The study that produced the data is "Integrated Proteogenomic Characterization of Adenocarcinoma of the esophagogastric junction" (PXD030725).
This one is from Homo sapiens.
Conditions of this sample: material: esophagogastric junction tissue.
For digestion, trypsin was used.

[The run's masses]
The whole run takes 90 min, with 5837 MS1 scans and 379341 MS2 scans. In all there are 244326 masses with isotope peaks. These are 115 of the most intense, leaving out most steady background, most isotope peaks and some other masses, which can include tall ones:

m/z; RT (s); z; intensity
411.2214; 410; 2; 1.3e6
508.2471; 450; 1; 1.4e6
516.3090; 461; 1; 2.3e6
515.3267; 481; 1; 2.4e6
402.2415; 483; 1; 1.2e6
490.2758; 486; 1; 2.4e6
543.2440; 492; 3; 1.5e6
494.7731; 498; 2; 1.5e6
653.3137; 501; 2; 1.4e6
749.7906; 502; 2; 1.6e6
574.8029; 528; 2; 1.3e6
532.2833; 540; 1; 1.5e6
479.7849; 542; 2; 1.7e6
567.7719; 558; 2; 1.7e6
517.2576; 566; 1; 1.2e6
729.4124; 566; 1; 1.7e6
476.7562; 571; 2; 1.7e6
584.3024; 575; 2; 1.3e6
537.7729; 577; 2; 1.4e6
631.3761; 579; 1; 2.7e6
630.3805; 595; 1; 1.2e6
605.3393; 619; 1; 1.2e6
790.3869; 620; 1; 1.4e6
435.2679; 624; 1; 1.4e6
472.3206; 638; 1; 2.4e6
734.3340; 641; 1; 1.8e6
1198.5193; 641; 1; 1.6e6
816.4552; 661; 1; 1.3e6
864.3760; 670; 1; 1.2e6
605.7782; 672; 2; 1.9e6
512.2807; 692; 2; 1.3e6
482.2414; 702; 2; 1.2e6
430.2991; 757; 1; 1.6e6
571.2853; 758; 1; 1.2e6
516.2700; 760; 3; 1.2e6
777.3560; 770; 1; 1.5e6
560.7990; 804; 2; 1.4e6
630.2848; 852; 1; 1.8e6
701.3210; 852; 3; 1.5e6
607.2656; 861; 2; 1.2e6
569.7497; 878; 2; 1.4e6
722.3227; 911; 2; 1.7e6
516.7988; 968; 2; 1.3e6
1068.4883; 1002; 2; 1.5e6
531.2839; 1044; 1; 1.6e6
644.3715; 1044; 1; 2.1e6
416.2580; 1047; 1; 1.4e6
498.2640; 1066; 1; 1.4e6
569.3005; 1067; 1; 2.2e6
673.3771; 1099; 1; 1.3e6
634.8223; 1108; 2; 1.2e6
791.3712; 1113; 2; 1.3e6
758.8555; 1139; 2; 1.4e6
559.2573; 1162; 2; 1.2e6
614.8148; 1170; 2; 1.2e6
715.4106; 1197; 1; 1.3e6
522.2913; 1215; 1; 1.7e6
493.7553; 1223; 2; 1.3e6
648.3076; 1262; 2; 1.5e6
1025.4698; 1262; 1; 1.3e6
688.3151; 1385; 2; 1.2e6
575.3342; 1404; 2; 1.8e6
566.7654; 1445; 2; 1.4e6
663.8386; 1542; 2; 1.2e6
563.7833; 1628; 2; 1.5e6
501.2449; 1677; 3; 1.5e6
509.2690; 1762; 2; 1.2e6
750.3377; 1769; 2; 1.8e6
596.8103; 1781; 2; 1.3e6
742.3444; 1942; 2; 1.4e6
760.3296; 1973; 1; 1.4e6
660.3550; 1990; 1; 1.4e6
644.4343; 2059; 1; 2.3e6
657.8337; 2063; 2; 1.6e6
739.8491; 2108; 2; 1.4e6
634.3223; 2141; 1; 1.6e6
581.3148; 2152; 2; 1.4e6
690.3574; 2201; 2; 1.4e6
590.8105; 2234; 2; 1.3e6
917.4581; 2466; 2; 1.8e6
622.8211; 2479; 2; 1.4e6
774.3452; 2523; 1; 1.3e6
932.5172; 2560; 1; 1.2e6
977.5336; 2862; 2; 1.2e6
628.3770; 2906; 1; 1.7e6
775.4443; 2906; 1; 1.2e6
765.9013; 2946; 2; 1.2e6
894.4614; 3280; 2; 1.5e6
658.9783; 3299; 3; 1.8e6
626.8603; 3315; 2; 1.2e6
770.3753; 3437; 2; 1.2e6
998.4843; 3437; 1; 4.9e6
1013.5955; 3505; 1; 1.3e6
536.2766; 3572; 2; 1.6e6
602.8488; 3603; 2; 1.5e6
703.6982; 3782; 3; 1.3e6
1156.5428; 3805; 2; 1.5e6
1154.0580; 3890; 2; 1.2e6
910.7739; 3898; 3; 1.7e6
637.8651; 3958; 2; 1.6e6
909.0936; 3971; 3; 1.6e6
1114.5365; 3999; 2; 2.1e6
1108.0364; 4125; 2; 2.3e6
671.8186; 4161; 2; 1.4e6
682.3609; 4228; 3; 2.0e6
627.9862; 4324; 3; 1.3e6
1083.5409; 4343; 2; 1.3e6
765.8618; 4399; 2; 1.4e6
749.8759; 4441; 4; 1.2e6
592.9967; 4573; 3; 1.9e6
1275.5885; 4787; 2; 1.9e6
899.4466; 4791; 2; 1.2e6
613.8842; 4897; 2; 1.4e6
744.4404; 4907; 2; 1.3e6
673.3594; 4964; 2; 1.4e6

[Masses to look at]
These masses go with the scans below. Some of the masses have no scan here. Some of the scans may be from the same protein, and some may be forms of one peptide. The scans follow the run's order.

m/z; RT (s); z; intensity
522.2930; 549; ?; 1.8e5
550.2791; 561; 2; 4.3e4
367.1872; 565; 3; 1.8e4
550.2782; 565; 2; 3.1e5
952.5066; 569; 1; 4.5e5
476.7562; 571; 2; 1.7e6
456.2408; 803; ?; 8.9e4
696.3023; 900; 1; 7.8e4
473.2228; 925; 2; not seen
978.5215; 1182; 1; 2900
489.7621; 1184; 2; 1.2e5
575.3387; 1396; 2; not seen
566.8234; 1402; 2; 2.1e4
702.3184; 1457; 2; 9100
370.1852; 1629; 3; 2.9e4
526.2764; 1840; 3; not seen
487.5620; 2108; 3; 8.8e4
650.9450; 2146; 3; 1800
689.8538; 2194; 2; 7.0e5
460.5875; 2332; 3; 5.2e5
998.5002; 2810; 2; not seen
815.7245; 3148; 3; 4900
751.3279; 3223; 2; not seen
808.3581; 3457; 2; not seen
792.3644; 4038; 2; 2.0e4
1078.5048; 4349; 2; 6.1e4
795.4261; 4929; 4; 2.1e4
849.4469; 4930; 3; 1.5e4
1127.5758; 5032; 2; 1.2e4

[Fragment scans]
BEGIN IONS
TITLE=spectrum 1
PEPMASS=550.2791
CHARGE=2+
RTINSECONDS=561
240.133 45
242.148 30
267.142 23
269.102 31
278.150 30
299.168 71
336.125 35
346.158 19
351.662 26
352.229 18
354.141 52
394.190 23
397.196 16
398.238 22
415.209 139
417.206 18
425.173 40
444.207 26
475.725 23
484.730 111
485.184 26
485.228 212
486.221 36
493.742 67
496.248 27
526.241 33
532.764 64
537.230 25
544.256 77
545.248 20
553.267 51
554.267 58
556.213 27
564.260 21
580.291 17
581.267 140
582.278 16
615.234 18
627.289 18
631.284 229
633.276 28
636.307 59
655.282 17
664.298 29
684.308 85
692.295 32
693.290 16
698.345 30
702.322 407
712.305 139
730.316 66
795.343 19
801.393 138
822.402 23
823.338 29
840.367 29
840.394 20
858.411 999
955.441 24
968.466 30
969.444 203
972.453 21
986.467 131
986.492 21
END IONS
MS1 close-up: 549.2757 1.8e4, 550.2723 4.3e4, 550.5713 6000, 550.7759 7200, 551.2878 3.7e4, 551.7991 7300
Leading candidate: LQGHEKEMK [85%]
Assigned peaks: 858.411 is y7, 485.228 is y8-NH3++, 969.444 is y8-NH3, 801.393 is y6, 986.467 is y8, 484.730 is y8-H2O++, 299.168 is b3, 493.742 is y8++, 242.148 is b2, 278.150 is y2, 968.466 is y8-H2O, 822.402 is b7, 840.394 is y7-H2O

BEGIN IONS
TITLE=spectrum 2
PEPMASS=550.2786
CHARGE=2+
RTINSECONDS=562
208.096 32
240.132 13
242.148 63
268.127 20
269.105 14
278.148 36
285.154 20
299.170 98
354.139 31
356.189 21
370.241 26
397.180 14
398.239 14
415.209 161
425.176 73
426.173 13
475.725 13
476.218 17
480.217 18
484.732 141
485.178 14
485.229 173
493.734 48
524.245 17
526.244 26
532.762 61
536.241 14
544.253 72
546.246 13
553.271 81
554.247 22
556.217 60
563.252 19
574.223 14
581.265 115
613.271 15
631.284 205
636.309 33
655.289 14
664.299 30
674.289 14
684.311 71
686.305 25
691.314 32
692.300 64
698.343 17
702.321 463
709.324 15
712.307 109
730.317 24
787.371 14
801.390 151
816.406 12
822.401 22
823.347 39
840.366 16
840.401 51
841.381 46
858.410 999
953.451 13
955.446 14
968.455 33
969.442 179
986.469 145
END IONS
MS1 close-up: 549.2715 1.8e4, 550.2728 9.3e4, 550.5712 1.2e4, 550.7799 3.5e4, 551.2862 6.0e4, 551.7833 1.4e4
The same precursor as scan 1 and at about the same time. Shared peaks include scan 1's b2, b3, b7, y2, y6, y7, y8 and y8++.
Leading candidate: LQGHEKEMK [98%]
Assigned peaks: 858.410 is y7, 969.442 is y8-NH3, 485.229 is y8-NH3++, 801.390 is y6, 986.469 is y8, 484.732 is y8-H2O++, 299.170 is b3, 242.148 is b2, 840.401 is y7-H2O, 493.734 is y8++, 841.381 is y7-NH3, 278.148 is y2, 968.455 is y8-H2O, 822.401 is b7, 524.245 is internal-HEKE, 953.451 is b8

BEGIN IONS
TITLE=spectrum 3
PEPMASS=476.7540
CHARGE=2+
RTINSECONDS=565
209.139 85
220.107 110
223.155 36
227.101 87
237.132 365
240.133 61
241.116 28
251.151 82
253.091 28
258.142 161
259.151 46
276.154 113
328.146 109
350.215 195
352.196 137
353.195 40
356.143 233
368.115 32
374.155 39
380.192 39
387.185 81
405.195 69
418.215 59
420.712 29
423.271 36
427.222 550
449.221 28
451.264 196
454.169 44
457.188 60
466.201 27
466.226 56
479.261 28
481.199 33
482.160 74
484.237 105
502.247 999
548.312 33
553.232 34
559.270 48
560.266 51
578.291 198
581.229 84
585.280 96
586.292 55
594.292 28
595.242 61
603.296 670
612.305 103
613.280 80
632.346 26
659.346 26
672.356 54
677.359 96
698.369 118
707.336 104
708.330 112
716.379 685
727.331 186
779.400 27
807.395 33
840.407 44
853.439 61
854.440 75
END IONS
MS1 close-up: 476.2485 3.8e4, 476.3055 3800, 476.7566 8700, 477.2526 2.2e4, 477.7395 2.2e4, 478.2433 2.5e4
Leading candidate: VHLTPEEK [99%]
Assigned peaks: 502.247 is y4, 716.379 is y6, 603.296 is y5, 427.222 is y7++, 237.132 is b2, 356.143 is internal-PEE, 451.264 is b4, 350.215 is b3, 258.142 is y2-H2O, 352.196 is internal-HLT, 698.369 is y6-H2O, 276.154 is y2, 328.146 is internal-TPE, 484.237 is y4-H2O, 585.280 is y5-H2O, 677.359 is b6, 227.101 is internal-PE, 209.139 is a2, 251.151 is internal-HL, 387.185 is y3-H2O, 405.195 is y3, 853.439 is y7, 457.188 is internal-TPEE, 418.215 is y7-H2O++, 423.271 is a4, 223.155 is internal-HL-CO, 548.312 is b5, 659.346 is b6-H2O

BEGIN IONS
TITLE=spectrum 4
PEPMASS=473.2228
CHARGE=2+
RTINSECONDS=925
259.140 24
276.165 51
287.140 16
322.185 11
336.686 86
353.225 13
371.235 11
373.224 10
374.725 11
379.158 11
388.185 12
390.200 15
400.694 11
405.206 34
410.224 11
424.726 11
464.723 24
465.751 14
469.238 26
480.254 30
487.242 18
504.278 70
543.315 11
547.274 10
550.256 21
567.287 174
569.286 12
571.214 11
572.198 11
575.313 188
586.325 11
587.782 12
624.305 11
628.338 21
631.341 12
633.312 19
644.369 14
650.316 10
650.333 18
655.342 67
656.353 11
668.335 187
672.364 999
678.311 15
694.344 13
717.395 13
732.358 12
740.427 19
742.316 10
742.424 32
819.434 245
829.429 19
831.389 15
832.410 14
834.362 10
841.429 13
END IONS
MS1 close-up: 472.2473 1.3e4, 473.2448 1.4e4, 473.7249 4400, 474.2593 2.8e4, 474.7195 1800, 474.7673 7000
Leading candidate: GGYTSGTFR [99%]
Assigned peaks: 668.335 is y6, 567.287 is y5, 480.254 is y4, 550.256 is y5-NH3, 650.333 is y6-H2O, 831.389 is y7, 322.185 is y2, 379.158 is b4

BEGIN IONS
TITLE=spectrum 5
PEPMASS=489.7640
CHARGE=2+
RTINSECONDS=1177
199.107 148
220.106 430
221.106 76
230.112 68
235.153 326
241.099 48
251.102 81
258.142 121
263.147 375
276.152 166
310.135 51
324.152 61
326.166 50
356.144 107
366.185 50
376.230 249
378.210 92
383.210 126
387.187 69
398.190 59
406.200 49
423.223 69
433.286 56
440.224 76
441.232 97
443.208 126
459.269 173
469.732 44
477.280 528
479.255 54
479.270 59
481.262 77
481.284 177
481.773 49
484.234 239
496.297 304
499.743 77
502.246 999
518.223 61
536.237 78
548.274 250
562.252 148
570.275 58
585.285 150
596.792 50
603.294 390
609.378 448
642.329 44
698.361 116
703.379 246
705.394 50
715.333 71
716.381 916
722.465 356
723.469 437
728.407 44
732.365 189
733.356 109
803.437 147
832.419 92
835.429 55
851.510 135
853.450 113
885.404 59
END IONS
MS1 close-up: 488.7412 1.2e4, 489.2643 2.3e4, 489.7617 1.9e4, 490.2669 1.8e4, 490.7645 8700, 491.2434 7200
Against scan 3, the neutral mass is about 26.02 Da heavier. Recurring here: that scan's y2, y4, y5, y6 and y7. Shifted by that mass: that scan's b2 to 263.147, b3 to 376.230, b4 to 477.280, b6 to 703.379.
Leading candidate: [+26.0157]-VHLTPEEK [90%]
Assigned peaks: 502.246 is y4, 716.381 is y6, 477.280 is b4, 603.294 is y5, 263.147 is b2, 235.153 is a2, 376.230 is b3, 703.379 is b6, 484.234 is y4-H2O, 459.269 is b4-H2O, 276.152 is y2, 585.285 is y5-H2O, 199.107 is internal-TP, 258.142 is y2-H2O, 698.361 is y6-H2O, 853.450 is y7, 356.144 is internal-PEE, 441.232 is internal-LTPE, 832.419 is b7, 481.262 is precursor-NH3++, 387.187 is y3-H2O, 835.429 is y7-H2O

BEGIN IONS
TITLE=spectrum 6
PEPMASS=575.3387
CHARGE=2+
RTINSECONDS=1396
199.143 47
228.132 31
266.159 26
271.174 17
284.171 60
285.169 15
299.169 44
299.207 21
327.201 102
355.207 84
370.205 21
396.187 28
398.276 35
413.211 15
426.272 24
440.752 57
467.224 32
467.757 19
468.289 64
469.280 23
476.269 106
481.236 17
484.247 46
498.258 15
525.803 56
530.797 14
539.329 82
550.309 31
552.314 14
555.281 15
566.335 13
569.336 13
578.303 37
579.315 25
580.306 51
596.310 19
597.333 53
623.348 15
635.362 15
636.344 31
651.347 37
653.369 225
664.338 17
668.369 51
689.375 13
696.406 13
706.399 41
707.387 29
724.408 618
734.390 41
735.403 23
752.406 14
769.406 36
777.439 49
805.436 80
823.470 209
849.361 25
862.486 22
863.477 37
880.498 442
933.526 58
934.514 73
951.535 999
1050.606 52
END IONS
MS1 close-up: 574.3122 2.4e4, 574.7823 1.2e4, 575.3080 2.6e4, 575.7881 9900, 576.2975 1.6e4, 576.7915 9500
Leading candidate: VVAGVANALAHK [99%]
Assigned peaks: 951.535 is y10, 724.408 is y7, 880.498 is y9, 653.369 is y6, 823.470 is y8, 476.269 is y10++, 327.201 is b4, 355.207 is y3, 539.329 is y5, 934.514 is y10-NH3, 468.289 is y4, 284.171 is y2, 440.752 is y9++, 525.803 is y11++, 1050.606 is y11, 199.143 is b2, 299.169 is internal-NAL, 863.477 is y9-NH3, 398.276 is a5, 228.132 is internal-VAG, 636.344 is y6-NH3, 707.387 is y7-NH3, 266.159 is y2-H2O, 426.272 is b5, 299.207 is a4, 370.205 is internal-ANAL, 467.757 is y10-NH3++, 566.335 is precursor-H2O++

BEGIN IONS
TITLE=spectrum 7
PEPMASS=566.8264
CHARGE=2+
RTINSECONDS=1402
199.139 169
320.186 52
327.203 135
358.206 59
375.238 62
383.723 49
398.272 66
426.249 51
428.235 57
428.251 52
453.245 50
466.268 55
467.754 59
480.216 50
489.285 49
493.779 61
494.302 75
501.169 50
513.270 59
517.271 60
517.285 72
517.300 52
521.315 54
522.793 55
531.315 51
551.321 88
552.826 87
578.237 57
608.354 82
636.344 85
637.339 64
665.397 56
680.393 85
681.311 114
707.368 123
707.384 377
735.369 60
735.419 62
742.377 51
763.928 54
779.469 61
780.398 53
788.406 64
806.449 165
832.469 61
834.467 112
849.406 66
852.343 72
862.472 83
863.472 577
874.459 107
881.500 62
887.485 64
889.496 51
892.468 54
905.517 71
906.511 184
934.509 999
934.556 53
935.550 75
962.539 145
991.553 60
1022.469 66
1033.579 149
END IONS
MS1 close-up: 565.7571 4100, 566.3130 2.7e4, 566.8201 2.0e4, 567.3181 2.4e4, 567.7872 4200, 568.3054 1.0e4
Relative to scan 6, this peptide measures about 17.02 Da lighter. The peaks in common include scan 6's b4. Shifted by that mass: scan 6's y6 to 636.344, y7 to 707.384, y8 to 806.449, y9 to 863.472, y10 to 934.509.
Leading candidate: VVAGVAN[-17.0265]ALAHK [65%]
Assigned peaks: 934.509 is y10, 863.472 is y9, 707.384 is y7, 806.449 is y8, 1033.579 is y11, 327.203 is b4, 636.344 is y6, 493.779 is b11++, 467.754 is y10++

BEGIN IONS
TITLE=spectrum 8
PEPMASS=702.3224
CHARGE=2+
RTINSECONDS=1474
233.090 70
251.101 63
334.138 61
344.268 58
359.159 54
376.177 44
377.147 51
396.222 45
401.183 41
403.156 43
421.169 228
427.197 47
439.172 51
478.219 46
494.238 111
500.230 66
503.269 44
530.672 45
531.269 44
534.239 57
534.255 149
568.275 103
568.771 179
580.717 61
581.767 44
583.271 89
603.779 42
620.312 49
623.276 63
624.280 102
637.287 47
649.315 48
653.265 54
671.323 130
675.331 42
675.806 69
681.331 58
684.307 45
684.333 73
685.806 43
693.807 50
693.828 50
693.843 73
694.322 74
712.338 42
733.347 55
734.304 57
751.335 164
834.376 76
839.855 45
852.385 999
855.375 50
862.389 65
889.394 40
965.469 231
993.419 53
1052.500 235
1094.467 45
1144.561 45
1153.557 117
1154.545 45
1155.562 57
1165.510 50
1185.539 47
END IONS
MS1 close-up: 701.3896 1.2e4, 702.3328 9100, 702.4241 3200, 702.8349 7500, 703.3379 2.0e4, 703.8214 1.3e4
Leading candidate: YSTSITQETMSR [99%]
Assigned peaks: 852.385 is y7, 1052.500 is y9, 965.469 is y8, 421.169 is b4-H2O, 568.771 is y10-NH3++, 751.335 is y6, 534.255 is b5-H2O, 1153.557 is y10, 494.238 is y4, 568.275 is y10-H2O++, 834.376 is y7-H2O, 233.090 is b2-H2O, 251.101 is b2, 623.276 is y5, 334.138 is b3-H2O, 734.304 is y6-NH3, 693.807 is precursor-NH3++, 376.177 is y6++

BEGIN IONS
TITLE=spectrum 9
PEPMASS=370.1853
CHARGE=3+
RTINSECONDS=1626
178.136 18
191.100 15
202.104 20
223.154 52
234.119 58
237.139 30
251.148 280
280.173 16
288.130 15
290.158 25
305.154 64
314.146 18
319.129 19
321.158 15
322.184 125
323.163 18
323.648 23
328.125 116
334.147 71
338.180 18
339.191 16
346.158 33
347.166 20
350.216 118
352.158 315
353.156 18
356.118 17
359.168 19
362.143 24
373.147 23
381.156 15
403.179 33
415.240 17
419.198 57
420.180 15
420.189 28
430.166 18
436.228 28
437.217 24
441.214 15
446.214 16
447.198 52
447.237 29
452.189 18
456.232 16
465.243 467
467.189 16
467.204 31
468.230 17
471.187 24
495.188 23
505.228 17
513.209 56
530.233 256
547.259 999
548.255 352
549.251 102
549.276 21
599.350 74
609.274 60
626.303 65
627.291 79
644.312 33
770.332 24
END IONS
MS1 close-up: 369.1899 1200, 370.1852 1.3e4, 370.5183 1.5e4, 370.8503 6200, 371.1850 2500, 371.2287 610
Leading candidate: LHVDPE[-18.0106]NFR [90%]
Assigned peaks: 547.259 is y4, 465.243 is b4, 352.158 is internal-HVD, 251.148 is b2, 530.233 is y4-NH3, 322.184 is y2, 350.216 is b3, 627.291 is y5-NH3, 626.303 is y5-H2O, 419.198 is y3-NH3, 223.154 is a2, 644.312 is y5, 447.237 is b4-H2O, 436.228 is y3, 373.147 is internal-E[-18.0106]NF, 314.146 is y5-NH3++

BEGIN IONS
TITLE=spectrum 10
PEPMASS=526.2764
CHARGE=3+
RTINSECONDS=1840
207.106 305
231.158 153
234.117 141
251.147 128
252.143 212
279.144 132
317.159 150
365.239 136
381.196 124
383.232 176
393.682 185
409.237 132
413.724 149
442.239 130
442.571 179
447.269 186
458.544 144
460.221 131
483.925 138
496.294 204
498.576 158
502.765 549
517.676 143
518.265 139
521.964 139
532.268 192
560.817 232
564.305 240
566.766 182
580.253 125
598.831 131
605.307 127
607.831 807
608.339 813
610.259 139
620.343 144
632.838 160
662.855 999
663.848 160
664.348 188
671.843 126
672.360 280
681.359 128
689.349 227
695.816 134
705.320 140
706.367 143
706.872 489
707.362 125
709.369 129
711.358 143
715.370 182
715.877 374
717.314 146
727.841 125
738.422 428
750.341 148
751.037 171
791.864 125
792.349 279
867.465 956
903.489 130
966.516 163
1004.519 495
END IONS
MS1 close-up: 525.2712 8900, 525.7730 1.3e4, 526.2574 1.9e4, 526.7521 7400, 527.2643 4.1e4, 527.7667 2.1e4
Leading candidate: FSQPLHEEIALHR [99%]
Assigned peaks: 662.855 is y11-H2O++, 867.465 is y7, 607.831 is y10++, 502.765 is y8++, 1004.519 is y8, 706.872 is y12-NH3++, 738.422 is y6, 496.294 is y4, 532.268 is b9-H2O++, 715.370 is y12++, 706.367 is y12-H2O++, 460.221 is b4, 598.831 is y10-H2O++

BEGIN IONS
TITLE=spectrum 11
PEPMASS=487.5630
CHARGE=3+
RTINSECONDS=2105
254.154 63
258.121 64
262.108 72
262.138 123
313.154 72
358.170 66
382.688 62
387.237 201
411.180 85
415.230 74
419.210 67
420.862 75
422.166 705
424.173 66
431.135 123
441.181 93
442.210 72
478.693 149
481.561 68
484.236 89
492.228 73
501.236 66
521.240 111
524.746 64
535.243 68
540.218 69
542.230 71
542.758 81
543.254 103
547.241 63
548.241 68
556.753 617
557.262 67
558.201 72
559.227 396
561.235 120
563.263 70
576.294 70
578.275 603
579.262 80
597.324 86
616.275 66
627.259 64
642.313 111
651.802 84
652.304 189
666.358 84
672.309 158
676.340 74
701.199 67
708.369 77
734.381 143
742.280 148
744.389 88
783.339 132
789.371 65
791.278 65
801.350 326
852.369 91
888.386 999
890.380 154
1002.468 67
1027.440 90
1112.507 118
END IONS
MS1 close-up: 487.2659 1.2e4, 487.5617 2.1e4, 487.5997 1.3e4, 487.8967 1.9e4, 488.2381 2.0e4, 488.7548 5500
Leading candidate: GTFAT[-18.0106]LSELHC[+57.0215]DK [90%]
Assigned peaks: 888.386 is y7, 422.166 is y3, 578.275 is y10++, 559.227 is y4, 801.350 is y6, 672.309 is y5, 783.339 is y6-H2O, 262.138 is y2, 642.313 is b7-H2O, 411.180 is internal-LHC[+57.0215], 651.802 is y11++, 542.758 is y9++, 415.230 is internal-FAT[-18.0106]L, 492.228 is y8-H2O++, 442.210 is b5-H2O, 540.218 is internal-ELHC[+57.0215], 481.561 is precursor-H2O+++, 501.236 is y8++, 789.371 is b8

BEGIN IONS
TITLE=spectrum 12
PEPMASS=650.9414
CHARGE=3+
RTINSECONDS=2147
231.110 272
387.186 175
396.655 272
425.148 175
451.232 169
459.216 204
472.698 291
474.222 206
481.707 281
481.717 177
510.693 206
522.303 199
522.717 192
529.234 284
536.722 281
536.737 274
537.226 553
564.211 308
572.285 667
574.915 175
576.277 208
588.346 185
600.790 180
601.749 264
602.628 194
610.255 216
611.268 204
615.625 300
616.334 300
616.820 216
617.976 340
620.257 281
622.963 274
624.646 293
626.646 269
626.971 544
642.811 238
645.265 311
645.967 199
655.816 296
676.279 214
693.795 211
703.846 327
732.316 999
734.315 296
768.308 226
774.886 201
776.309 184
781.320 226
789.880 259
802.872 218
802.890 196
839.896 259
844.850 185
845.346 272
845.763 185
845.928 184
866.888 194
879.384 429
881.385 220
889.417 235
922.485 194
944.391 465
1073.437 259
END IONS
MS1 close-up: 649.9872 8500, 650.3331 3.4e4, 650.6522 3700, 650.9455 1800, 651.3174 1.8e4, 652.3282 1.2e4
Leading candidate: YVHHEDYQFC[+57.0215]YSFR [99%]
Assigned peaks: 732.316 is y5, 572.285 is y4, 944.391 is b7, 879.384 is y6, 645.265 is precursor-NH3+++, 472.698 is b7++, 536.722 is b8++, 845.346 is y12++ isotope, 601.749 is b9-NH3++, 781.320 is b6, 610.255 is b9++, 844.850 is y12++, 776.309 is y11++

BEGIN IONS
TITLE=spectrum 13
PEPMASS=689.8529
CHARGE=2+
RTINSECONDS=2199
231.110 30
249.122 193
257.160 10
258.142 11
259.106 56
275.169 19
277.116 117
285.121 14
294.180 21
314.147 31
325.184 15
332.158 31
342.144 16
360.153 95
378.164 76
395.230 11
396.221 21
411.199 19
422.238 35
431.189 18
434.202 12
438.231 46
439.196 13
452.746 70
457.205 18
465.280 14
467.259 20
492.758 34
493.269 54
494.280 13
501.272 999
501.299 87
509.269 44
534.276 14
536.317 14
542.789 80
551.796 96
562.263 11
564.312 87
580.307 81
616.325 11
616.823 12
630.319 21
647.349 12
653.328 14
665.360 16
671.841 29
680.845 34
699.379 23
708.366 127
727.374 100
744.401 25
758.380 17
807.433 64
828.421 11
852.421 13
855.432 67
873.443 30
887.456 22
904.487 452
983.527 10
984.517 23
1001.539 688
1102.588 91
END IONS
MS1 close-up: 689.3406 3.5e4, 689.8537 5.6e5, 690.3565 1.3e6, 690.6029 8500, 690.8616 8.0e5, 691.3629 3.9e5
Leading candidate: EFTPPVQAAYQK [99%]
Assigned peaks: 501.272 is y9++, 1001.539 is y9, 904.487 is y8, 249.122 is a2, 708.366 is y6, 277.116 is b2, 551.796 is y10++, 360.153 is b3-H2O, 1102.588 is y10, 564.312 is internal-PPVQAA, 580.307 is y5, 542.789 is y10-H2O++, 378.164 is b3, 452.746 is y8++, 807.433 is y7, 259.106 is b2-H2O, 438.231 is y3, 509.269 is y4, 422.238 is internal-PPVQ, 680.845 is precursor-H2O++, 492.758 is y9-NH3++, 984.517 is y9-NH3, 887.456 is y8-NH3, 294.180 is internal-PPV, 630.319 is internal-PVQAAY, 396.221 is internal-PVQA, 467.259 is internal-PVQAA, 275.169 is y2, 457.205 is b4-H2O, 325.184 is internal-PVQ, 653.328 is b6-H2O, 852.421 is b8-H2O, 616.823 is y11-NH3++, 434.202 is internal-QAAY, 395.230 is internal-TPPV, 616.325 is y11-H2O++, 258.142 is y2-NH3, 257.160 is y2-H2O

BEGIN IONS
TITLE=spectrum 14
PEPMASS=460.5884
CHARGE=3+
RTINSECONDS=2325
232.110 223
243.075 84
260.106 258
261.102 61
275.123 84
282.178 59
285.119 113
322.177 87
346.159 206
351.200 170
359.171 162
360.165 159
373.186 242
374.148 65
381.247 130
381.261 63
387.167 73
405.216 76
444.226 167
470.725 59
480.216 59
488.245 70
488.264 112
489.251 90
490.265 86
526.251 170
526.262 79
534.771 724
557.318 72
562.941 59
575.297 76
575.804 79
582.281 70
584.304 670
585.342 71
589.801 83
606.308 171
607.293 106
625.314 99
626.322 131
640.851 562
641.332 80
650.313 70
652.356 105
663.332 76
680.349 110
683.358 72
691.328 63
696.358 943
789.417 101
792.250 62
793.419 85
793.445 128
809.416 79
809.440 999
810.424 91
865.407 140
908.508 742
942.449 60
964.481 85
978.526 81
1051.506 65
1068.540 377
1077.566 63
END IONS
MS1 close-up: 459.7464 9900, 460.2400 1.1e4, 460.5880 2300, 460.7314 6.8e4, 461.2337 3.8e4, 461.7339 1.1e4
Leading candidate: VLVC[+57.0215]VLAHHFGK [99%]
Assigned peaks: 809.440 is y7, 696.358 is y6, 908.508 is y8, 534.771 is y9++, 584.304 is y10++, 640.851 is y11++, 1068.540 is y9, 260.106 is internal-VC[+57.0215], 232.110 is internal-VC[+57.0215]-CO, 346.159 is internal-AHH, 351.200 is y3, 444.226 is internal-C[+57.0215]VLA, 359.171 is internal-VC[+57.0215]V, 488.264 is y4, 625.314 is y5, 275.123 is internal-HH, 575.804 is y10-NH3++, 526.262 is y9-NH3++, 1051.506 is y9-NH3

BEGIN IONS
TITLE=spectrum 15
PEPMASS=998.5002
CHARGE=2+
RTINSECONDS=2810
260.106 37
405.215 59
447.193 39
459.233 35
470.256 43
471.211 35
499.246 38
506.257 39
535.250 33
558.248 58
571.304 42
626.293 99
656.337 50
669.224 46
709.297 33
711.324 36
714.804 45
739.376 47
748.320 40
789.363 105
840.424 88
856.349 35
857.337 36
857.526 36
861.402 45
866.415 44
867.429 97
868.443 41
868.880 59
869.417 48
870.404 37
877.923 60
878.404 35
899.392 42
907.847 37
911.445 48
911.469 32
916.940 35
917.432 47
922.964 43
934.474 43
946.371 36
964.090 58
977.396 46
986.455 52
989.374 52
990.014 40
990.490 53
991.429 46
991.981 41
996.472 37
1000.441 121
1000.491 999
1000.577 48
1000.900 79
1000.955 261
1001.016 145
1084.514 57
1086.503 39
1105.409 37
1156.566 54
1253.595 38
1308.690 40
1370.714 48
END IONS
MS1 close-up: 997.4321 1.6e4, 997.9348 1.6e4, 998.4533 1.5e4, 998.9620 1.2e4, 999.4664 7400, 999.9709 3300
Leading candidate: SDKDLETQVIQLNEQVH [70%]
Assigned peaks: 789.363 is b7, 626.293 is y5, 867.429 is y7, 1370.714 is b12, 739.376 is y6, 917.432 is b8, 1308.690 is y11

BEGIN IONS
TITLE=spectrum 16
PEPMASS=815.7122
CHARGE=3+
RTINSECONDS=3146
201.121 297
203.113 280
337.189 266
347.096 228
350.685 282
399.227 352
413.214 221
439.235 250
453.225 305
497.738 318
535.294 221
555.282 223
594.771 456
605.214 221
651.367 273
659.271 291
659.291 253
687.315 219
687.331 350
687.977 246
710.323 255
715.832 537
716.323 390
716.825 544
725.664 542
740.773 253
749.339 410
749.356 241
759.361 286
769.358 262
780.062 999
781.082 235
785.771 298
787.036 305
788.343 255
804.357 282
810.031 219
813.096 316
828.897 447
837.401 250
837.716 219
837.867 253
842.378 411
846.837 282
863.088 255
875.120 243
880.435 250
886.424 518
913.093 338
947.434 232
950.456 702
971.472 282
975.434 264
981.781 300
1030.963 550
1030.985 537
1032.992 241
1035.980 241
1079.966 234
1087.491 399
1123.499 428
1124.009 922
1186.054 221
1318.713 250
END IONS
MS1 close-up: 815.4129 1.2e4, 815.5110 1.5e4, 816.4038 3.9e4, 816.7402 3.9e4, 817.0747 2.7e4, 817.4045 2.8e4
Leading candidate: SIANC[+57.0215]QVELLENC[+57.0215]GHSVVMER [85%]
Assigned peaks: 950.456 is y16++, 715.832 is y12++, 886.424 is y15++, 594.771 is y10++, 1087.491 is y18++, 201.121 is b2, 659.291 is y11++, 947.434 is b17-H2O++, 810.031 is precursor-NH3+++

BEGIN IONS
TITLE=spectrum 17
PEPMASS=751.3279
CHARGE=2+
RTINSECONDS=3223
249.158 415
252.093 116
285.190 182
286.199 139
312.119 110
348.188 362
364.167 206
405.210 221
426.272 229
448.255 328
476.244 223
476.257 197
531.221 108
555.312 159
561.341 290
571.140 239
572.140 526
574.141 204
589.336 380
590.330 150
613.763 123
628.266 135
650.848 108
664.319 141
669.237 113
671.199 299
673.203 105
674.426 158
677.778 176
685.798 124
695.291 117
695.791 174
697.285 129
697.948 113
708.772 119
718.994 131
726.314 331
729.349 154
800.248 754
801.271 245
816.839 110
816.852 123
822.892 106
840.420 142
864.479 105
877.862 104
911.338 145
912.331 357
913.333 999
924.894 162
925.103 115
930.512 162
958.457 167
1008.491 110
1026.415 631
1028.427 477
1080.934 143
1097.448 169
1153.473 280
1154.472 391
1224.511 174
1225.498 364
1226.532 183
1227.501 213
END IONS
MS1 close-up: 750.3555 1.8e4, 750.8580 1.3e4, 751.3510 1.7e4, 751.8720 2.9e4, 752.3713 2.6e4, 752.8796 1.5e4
Leading candidate: no confident match

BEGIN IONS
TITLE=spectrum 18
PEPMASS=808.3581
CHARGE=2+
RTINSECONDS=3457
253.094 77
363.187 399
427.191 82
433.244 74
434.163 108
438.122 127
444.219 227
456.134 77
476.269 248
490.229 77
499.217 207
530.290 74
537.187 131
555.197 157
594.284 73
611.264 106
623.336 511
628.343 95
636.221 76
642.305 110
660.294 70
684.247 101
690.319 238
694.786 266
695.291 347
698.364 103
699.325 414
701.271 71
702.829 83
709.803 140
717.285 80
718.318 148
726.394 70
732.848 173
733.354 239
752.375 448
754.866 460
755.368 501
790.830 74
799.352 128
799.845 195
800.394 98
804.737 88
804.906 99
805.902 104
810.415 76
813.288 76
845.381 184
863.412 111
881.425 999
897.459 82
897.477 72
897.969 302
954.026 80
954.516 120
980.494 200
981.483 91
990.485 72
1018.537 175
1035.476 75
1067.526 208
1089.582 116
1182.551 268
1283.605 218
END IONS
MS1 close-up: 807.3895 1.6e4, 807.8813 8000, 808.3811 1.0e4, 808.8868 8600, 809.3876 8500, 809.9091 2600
Leading candidate: W[+31.9898]NTDSVEEFLSEK [90%]
Assigned peaks: 881.425 is y7, 623.336 is y5, 752.375 is y6, 699.325 is y12++, 363.187 is y3, 1182.551 is y10, 476.269 is y4, 690.319 is y12-H2O++, 1283.605 is y11, 1067.526 is y9, 980.494 is y8, 799.845 is precursor-NH3++, 799.352 is precursor-H2O++, 863.412 is y7-H2O, 642.305 is y11++, 434.163 is b3, 717.285 is b6-H2O, 636.221 is b5

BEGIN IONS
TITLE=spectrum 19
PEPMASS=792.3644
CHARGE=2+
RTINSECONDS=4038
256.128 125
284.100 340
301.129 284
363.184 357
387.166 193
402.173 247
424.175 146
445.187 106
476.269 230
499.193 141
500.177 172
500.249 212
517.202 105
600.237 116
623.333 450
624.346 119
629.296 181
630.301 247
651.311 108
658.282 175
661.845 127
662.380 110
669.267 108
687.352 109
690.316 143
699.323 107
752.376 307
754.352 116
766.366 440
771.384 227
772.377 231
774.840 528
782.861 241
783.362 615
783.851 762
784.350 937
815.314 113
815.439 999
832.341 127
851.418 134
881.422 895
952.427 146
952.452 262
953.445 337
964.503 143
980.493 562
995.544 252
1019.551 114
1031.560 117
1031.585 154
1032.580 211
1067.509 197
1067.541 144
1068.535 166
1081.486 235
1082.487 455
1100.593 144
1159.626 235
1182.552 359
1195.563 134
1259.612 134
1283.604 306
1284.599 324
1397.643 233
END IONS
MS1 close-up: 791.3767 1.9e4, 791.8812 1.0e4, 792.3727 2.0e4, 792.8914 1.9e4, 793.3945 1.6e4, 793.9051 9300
Relative to scan 18, the neutral mass is about 31.99 Da lighter. Shared peaks include that scan's y5, y6, y7, y8, y9, y10, y11 and y12++. Shifted by that mass: that scan's b3 to 402.173.
Leading candidate: WNTDSVEEFLSEK [99%]
Assigned peaks: 784.350 is precursor-NH3++ isotope, 881.422 is y7, 783.851 is precursor-NH3++, 783.362 is precursor-H2O++, 980.493 is y8, 623.333 is y5, 1182.552 is y10, 363.184 is y3, 284.100 is b2-NH3, 1284.599 is y11 isotope, 752.376 is y6, 1283.604 is y11, 301.129 is b2, 402.173 is b3, 1397.643 is y12, 476.269 is y4, 500.177 is b4-NH3, 1068.535 is y9 isotope, 1067.541 is y9, 690.316 is y12-H2O++, 499.193 is b4-H2O, 832.341 is b7, 815.314 is b7-NH3, 699.323 is y12++, 517.202 is b4

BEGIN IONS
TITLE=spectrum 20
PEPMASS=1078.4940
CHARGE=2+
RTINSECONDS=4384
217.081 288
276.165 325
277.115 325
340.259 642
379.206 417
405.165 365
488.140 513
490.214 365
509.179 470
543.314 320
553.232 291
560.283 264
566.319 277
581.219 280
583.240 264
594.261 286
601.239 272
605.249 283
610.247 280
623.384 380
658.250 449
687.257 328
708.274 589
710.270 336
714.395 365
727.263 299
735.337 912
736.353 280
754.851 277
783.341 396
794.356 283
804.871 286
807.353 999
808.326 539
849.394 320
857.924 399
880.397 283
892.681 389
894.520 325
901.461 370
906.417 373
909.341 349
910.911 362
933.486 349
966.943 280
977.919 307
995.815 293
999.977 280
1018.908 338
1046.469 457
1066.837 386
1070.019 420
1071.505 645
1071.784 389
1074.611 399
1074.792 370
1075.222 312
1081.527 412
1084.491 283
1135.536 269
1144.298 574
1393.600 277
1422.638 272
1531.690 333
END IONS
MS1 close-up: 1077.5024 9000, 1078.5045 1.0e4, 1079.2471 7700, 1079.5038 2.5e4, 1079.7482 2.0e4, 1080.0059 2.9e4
Leading candidate: none found

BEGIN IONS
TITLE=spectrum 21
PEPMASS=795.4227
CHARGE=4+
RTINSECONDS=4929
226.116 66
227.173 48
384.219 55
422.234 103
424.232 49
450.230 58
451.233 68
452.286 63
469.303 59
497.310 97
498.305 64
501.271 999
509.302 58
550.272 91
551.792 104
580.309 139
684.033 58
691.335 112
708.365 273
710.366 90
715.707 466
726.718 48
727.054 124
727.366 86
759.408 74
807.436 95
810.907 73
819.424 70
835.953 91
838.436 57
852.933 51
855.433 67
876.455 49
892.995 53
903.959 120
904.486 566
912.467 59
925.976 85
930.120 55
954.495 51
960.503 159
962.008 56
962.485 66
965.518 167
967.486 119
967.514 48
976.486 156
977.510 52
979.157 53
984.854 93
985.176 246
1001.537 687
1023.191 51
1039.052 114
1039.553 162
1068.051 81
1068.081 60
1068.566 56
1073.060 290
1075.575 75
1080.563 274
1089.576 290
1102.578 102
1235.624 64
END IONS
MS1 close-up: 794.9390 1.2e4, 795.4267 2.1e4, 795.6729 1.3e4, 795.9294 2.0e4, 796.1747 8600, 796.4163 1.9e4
Leading candidate: LLGNVLVC[+57.0215]VLAHHFGK[+42.0106]EFTPPVQAAYQK [30%]
Assigned peaks: 501.271 is y9++, 1001.537 is y9, 904.486 is y8, 1089.576 is b19++, 1080.563 is b19-H2O++, 708.365 is y6, 965.518 is b17++, 1039.553 is b18++ isotope, 580.309 is y5, 1039.052 is b18++, 691.335 is y6-NH3, 551.792 is y10++, 1102.578 is y10, 497.310 is b5, 807.436 is y7, 984.854 is y26+++, 1235.624 is y21++, 384.219 is internal-LGNV, 726.718 is b19+++, 227.173 is b2

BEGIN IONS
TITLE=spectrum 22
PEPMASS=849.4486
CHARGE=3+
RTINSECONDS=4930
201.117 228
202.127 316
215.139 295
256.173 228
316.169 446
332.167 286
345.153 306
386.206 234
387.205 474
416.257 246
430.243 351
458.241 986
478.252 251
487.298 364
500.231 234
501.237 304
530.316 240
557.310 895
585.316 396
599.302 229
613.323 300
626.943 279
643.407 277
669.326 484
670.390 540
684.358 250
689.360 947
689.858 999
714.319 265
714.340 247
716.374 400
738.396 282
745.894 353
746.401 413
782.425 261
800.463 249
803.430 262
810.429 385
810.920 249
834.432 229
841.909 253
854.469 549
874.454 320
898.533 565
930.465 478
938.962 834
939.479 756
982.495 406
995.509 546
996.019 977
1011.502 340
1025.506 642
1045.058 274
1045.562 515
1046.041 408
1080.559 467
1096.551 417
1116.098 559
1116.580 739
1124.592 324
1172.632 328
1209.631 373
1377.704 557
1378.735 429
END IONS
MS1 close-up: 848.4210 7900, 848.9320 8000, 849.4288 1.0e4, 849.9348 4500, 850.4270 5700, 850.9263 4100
Leading candidate: AMLAAVLEQELPALAENLHQEQK [99%]
Assigned peaks: 689.858 is y12++ isotope, 458.241 is b5, 996.019 is y17++ isotope, 689.360 is y12++, 557.310 is b6, 938.962 is y16++, 1025.506 is y8, 1116.098 is y20++, 1377.704 is y12, 995.509 is y17++, 670.390 is b7, 1045.562 is y18++ isotope, 669.326 is y5, 930.465 is y16-NH3++, 387.205 is b4, 1080.559 is y19++, 316.169 is b3, 1096.551 is y9, 746.401 is y13++ isotope, 810.429 is y14++, 1209.631 is y10, 745.894 is y13++, 1172.632 is y21++, 874.454 is y15++, 1045.058 is y18++, 782.425 is y6, 386.206 is y3-H2O, 500.231 is internal-LEQE

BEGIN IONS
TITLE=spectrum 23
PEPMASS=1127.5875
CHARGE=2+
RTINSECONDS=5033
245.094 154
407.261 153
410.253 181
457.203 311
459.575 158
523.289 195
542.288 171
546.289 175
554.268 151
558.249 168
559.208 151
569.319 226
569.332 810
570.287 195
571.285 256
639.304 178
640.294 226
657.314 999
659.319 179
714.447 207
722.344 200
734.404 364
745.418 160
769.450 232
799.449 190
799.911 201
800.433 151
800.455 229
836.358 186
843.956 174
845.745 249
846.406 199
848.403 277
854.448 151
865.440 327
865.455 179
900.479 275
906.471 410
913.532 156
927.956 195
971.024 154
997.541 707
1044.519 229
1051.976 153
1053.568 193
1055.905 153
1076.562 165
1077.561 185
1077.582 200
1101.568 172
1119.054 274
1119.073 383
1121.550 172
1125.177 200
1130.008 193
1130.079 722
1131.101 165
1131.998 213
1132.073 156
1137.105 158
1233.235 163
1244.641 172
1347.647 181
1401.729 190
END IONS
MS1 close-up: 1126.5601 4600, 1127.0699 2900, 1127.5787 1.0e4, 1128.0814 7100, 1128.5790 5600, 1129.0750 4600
Leading candidate: DQNVLSPVNC[+57.0215]WNLLLNQVK [90%]
Assigned peaks: 657.314 is b6, 1119.073 is precursor-NH3++, 457.203 is b4, 640.294 is b6-NH3, 714.447 is y6, 570.287 is b5, 1401.729 is y11, 639.304 is b6-H2O, 542.288 is a5

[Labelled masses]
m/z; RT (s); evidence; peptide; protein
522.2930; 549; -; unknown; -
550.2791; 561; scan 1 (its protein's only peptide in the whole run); LQGHEKEMK; CENPF (rests on one peptide)
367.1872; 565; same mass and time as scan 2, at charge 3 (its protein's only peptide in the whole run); LQGHEKEMK; CENPF (rests on one peptide)
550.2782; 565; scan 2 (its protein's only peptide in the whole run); LQGHEKEMK; CENPF (rests on one peptide)
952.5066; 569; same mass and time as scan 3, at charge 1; VHLTPEEK; HBB (or a close relative)
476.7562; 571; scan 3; VHLTPEEK; HBB (or a close relative)
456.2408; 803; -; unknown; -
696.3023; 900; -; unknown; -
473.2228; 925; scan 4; GGYTSGTFR; MCM3
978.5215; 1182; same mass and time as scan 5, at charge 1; [+26.0157]-VHLTPEEK; HBB (or a close relative)
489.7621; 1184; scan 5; [+26.0157]-VHLTPEEK; HBB (or a close relative)
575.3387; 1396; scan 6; VVAGVANALAHK; HBB (or a close relative)
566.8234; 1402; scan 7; VVAGVAN[-17.0265]ALAHK (uncertain); HBB (or a close relative), if the peptide is right
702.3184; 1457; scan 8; YSTSITQETMSR; MAPRE2
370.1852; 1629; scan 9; LHVDPE[-18.0106]NFR; HBB (or a close relative)
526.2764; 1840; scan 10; FSQPLHEEIALHR; MAP3K6
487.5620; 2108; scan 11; GTFAT[-18.0106]LSELHC[+57.0215]DK; HBB (or a close relative)
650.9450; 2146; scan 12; YVHHEDYQFC[+57.0215]YSFR; ABHD6
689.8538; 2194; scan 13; EFTPPVQAAYQK; HBB (or a close relative)
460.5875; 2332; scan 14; VLVC[+57.0215]VLAHHFGK; HBB (or a close relative)
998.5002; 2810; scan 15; SDKDLETQVIQLNEQVH (uncertain); MAPRE2, if the peptide is right
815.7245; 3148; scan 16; SIANC[+57.0215]QVELLENC[+57.0215]GHSVVMER; ABHD6
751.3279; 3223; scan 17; unknown; -
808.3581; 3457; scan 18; W[+31.9898]NTDSVEEFLSEK; SELENOF
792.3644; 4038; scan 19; WNTDSVEEFLSEK; SELENOF
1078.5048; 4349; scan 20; unknown; -
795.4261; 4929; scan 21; LLGNVLVC[+57.0215]VLAHHFGK[+42.0106]EFTPPVQAAYQK (only a guess); HBB (or a close relative), if the peptide is right
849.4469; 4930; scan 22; AMLAAVLEQELPALAENLHQEQK; MAP3K6
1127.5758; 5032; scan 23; DQNVLSPVNC[+57.0215]WNLLLNQVK; SRGAP2 (or a close relative)

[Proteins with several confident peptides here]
- Scans 3, 5, 6, 9, 11, 13 and 14: 6 peptides of Hemoglobin subunit beta (HBB, P68871). These scans cover residues 2-9, 84-105 and 110-145 of its 147 residues. 3 of the peptides could also come from a close relative. Scans 7 and 21 may belong here too.
- Scans 10 and 22: 2 peptides of Mitogen-activated protein kinase kinase kinase 6 (MAP3K6, O95382). These scans cover residues 686-698 and 1002-1024 of its 1288 residues.
- Scans 12 and 16: 2 peptides of Monoacylglycerol lipase ABHD6 (ABHD6, Q9BV23). These scans cover residues 52-65 and 292-312 of its 337 residues.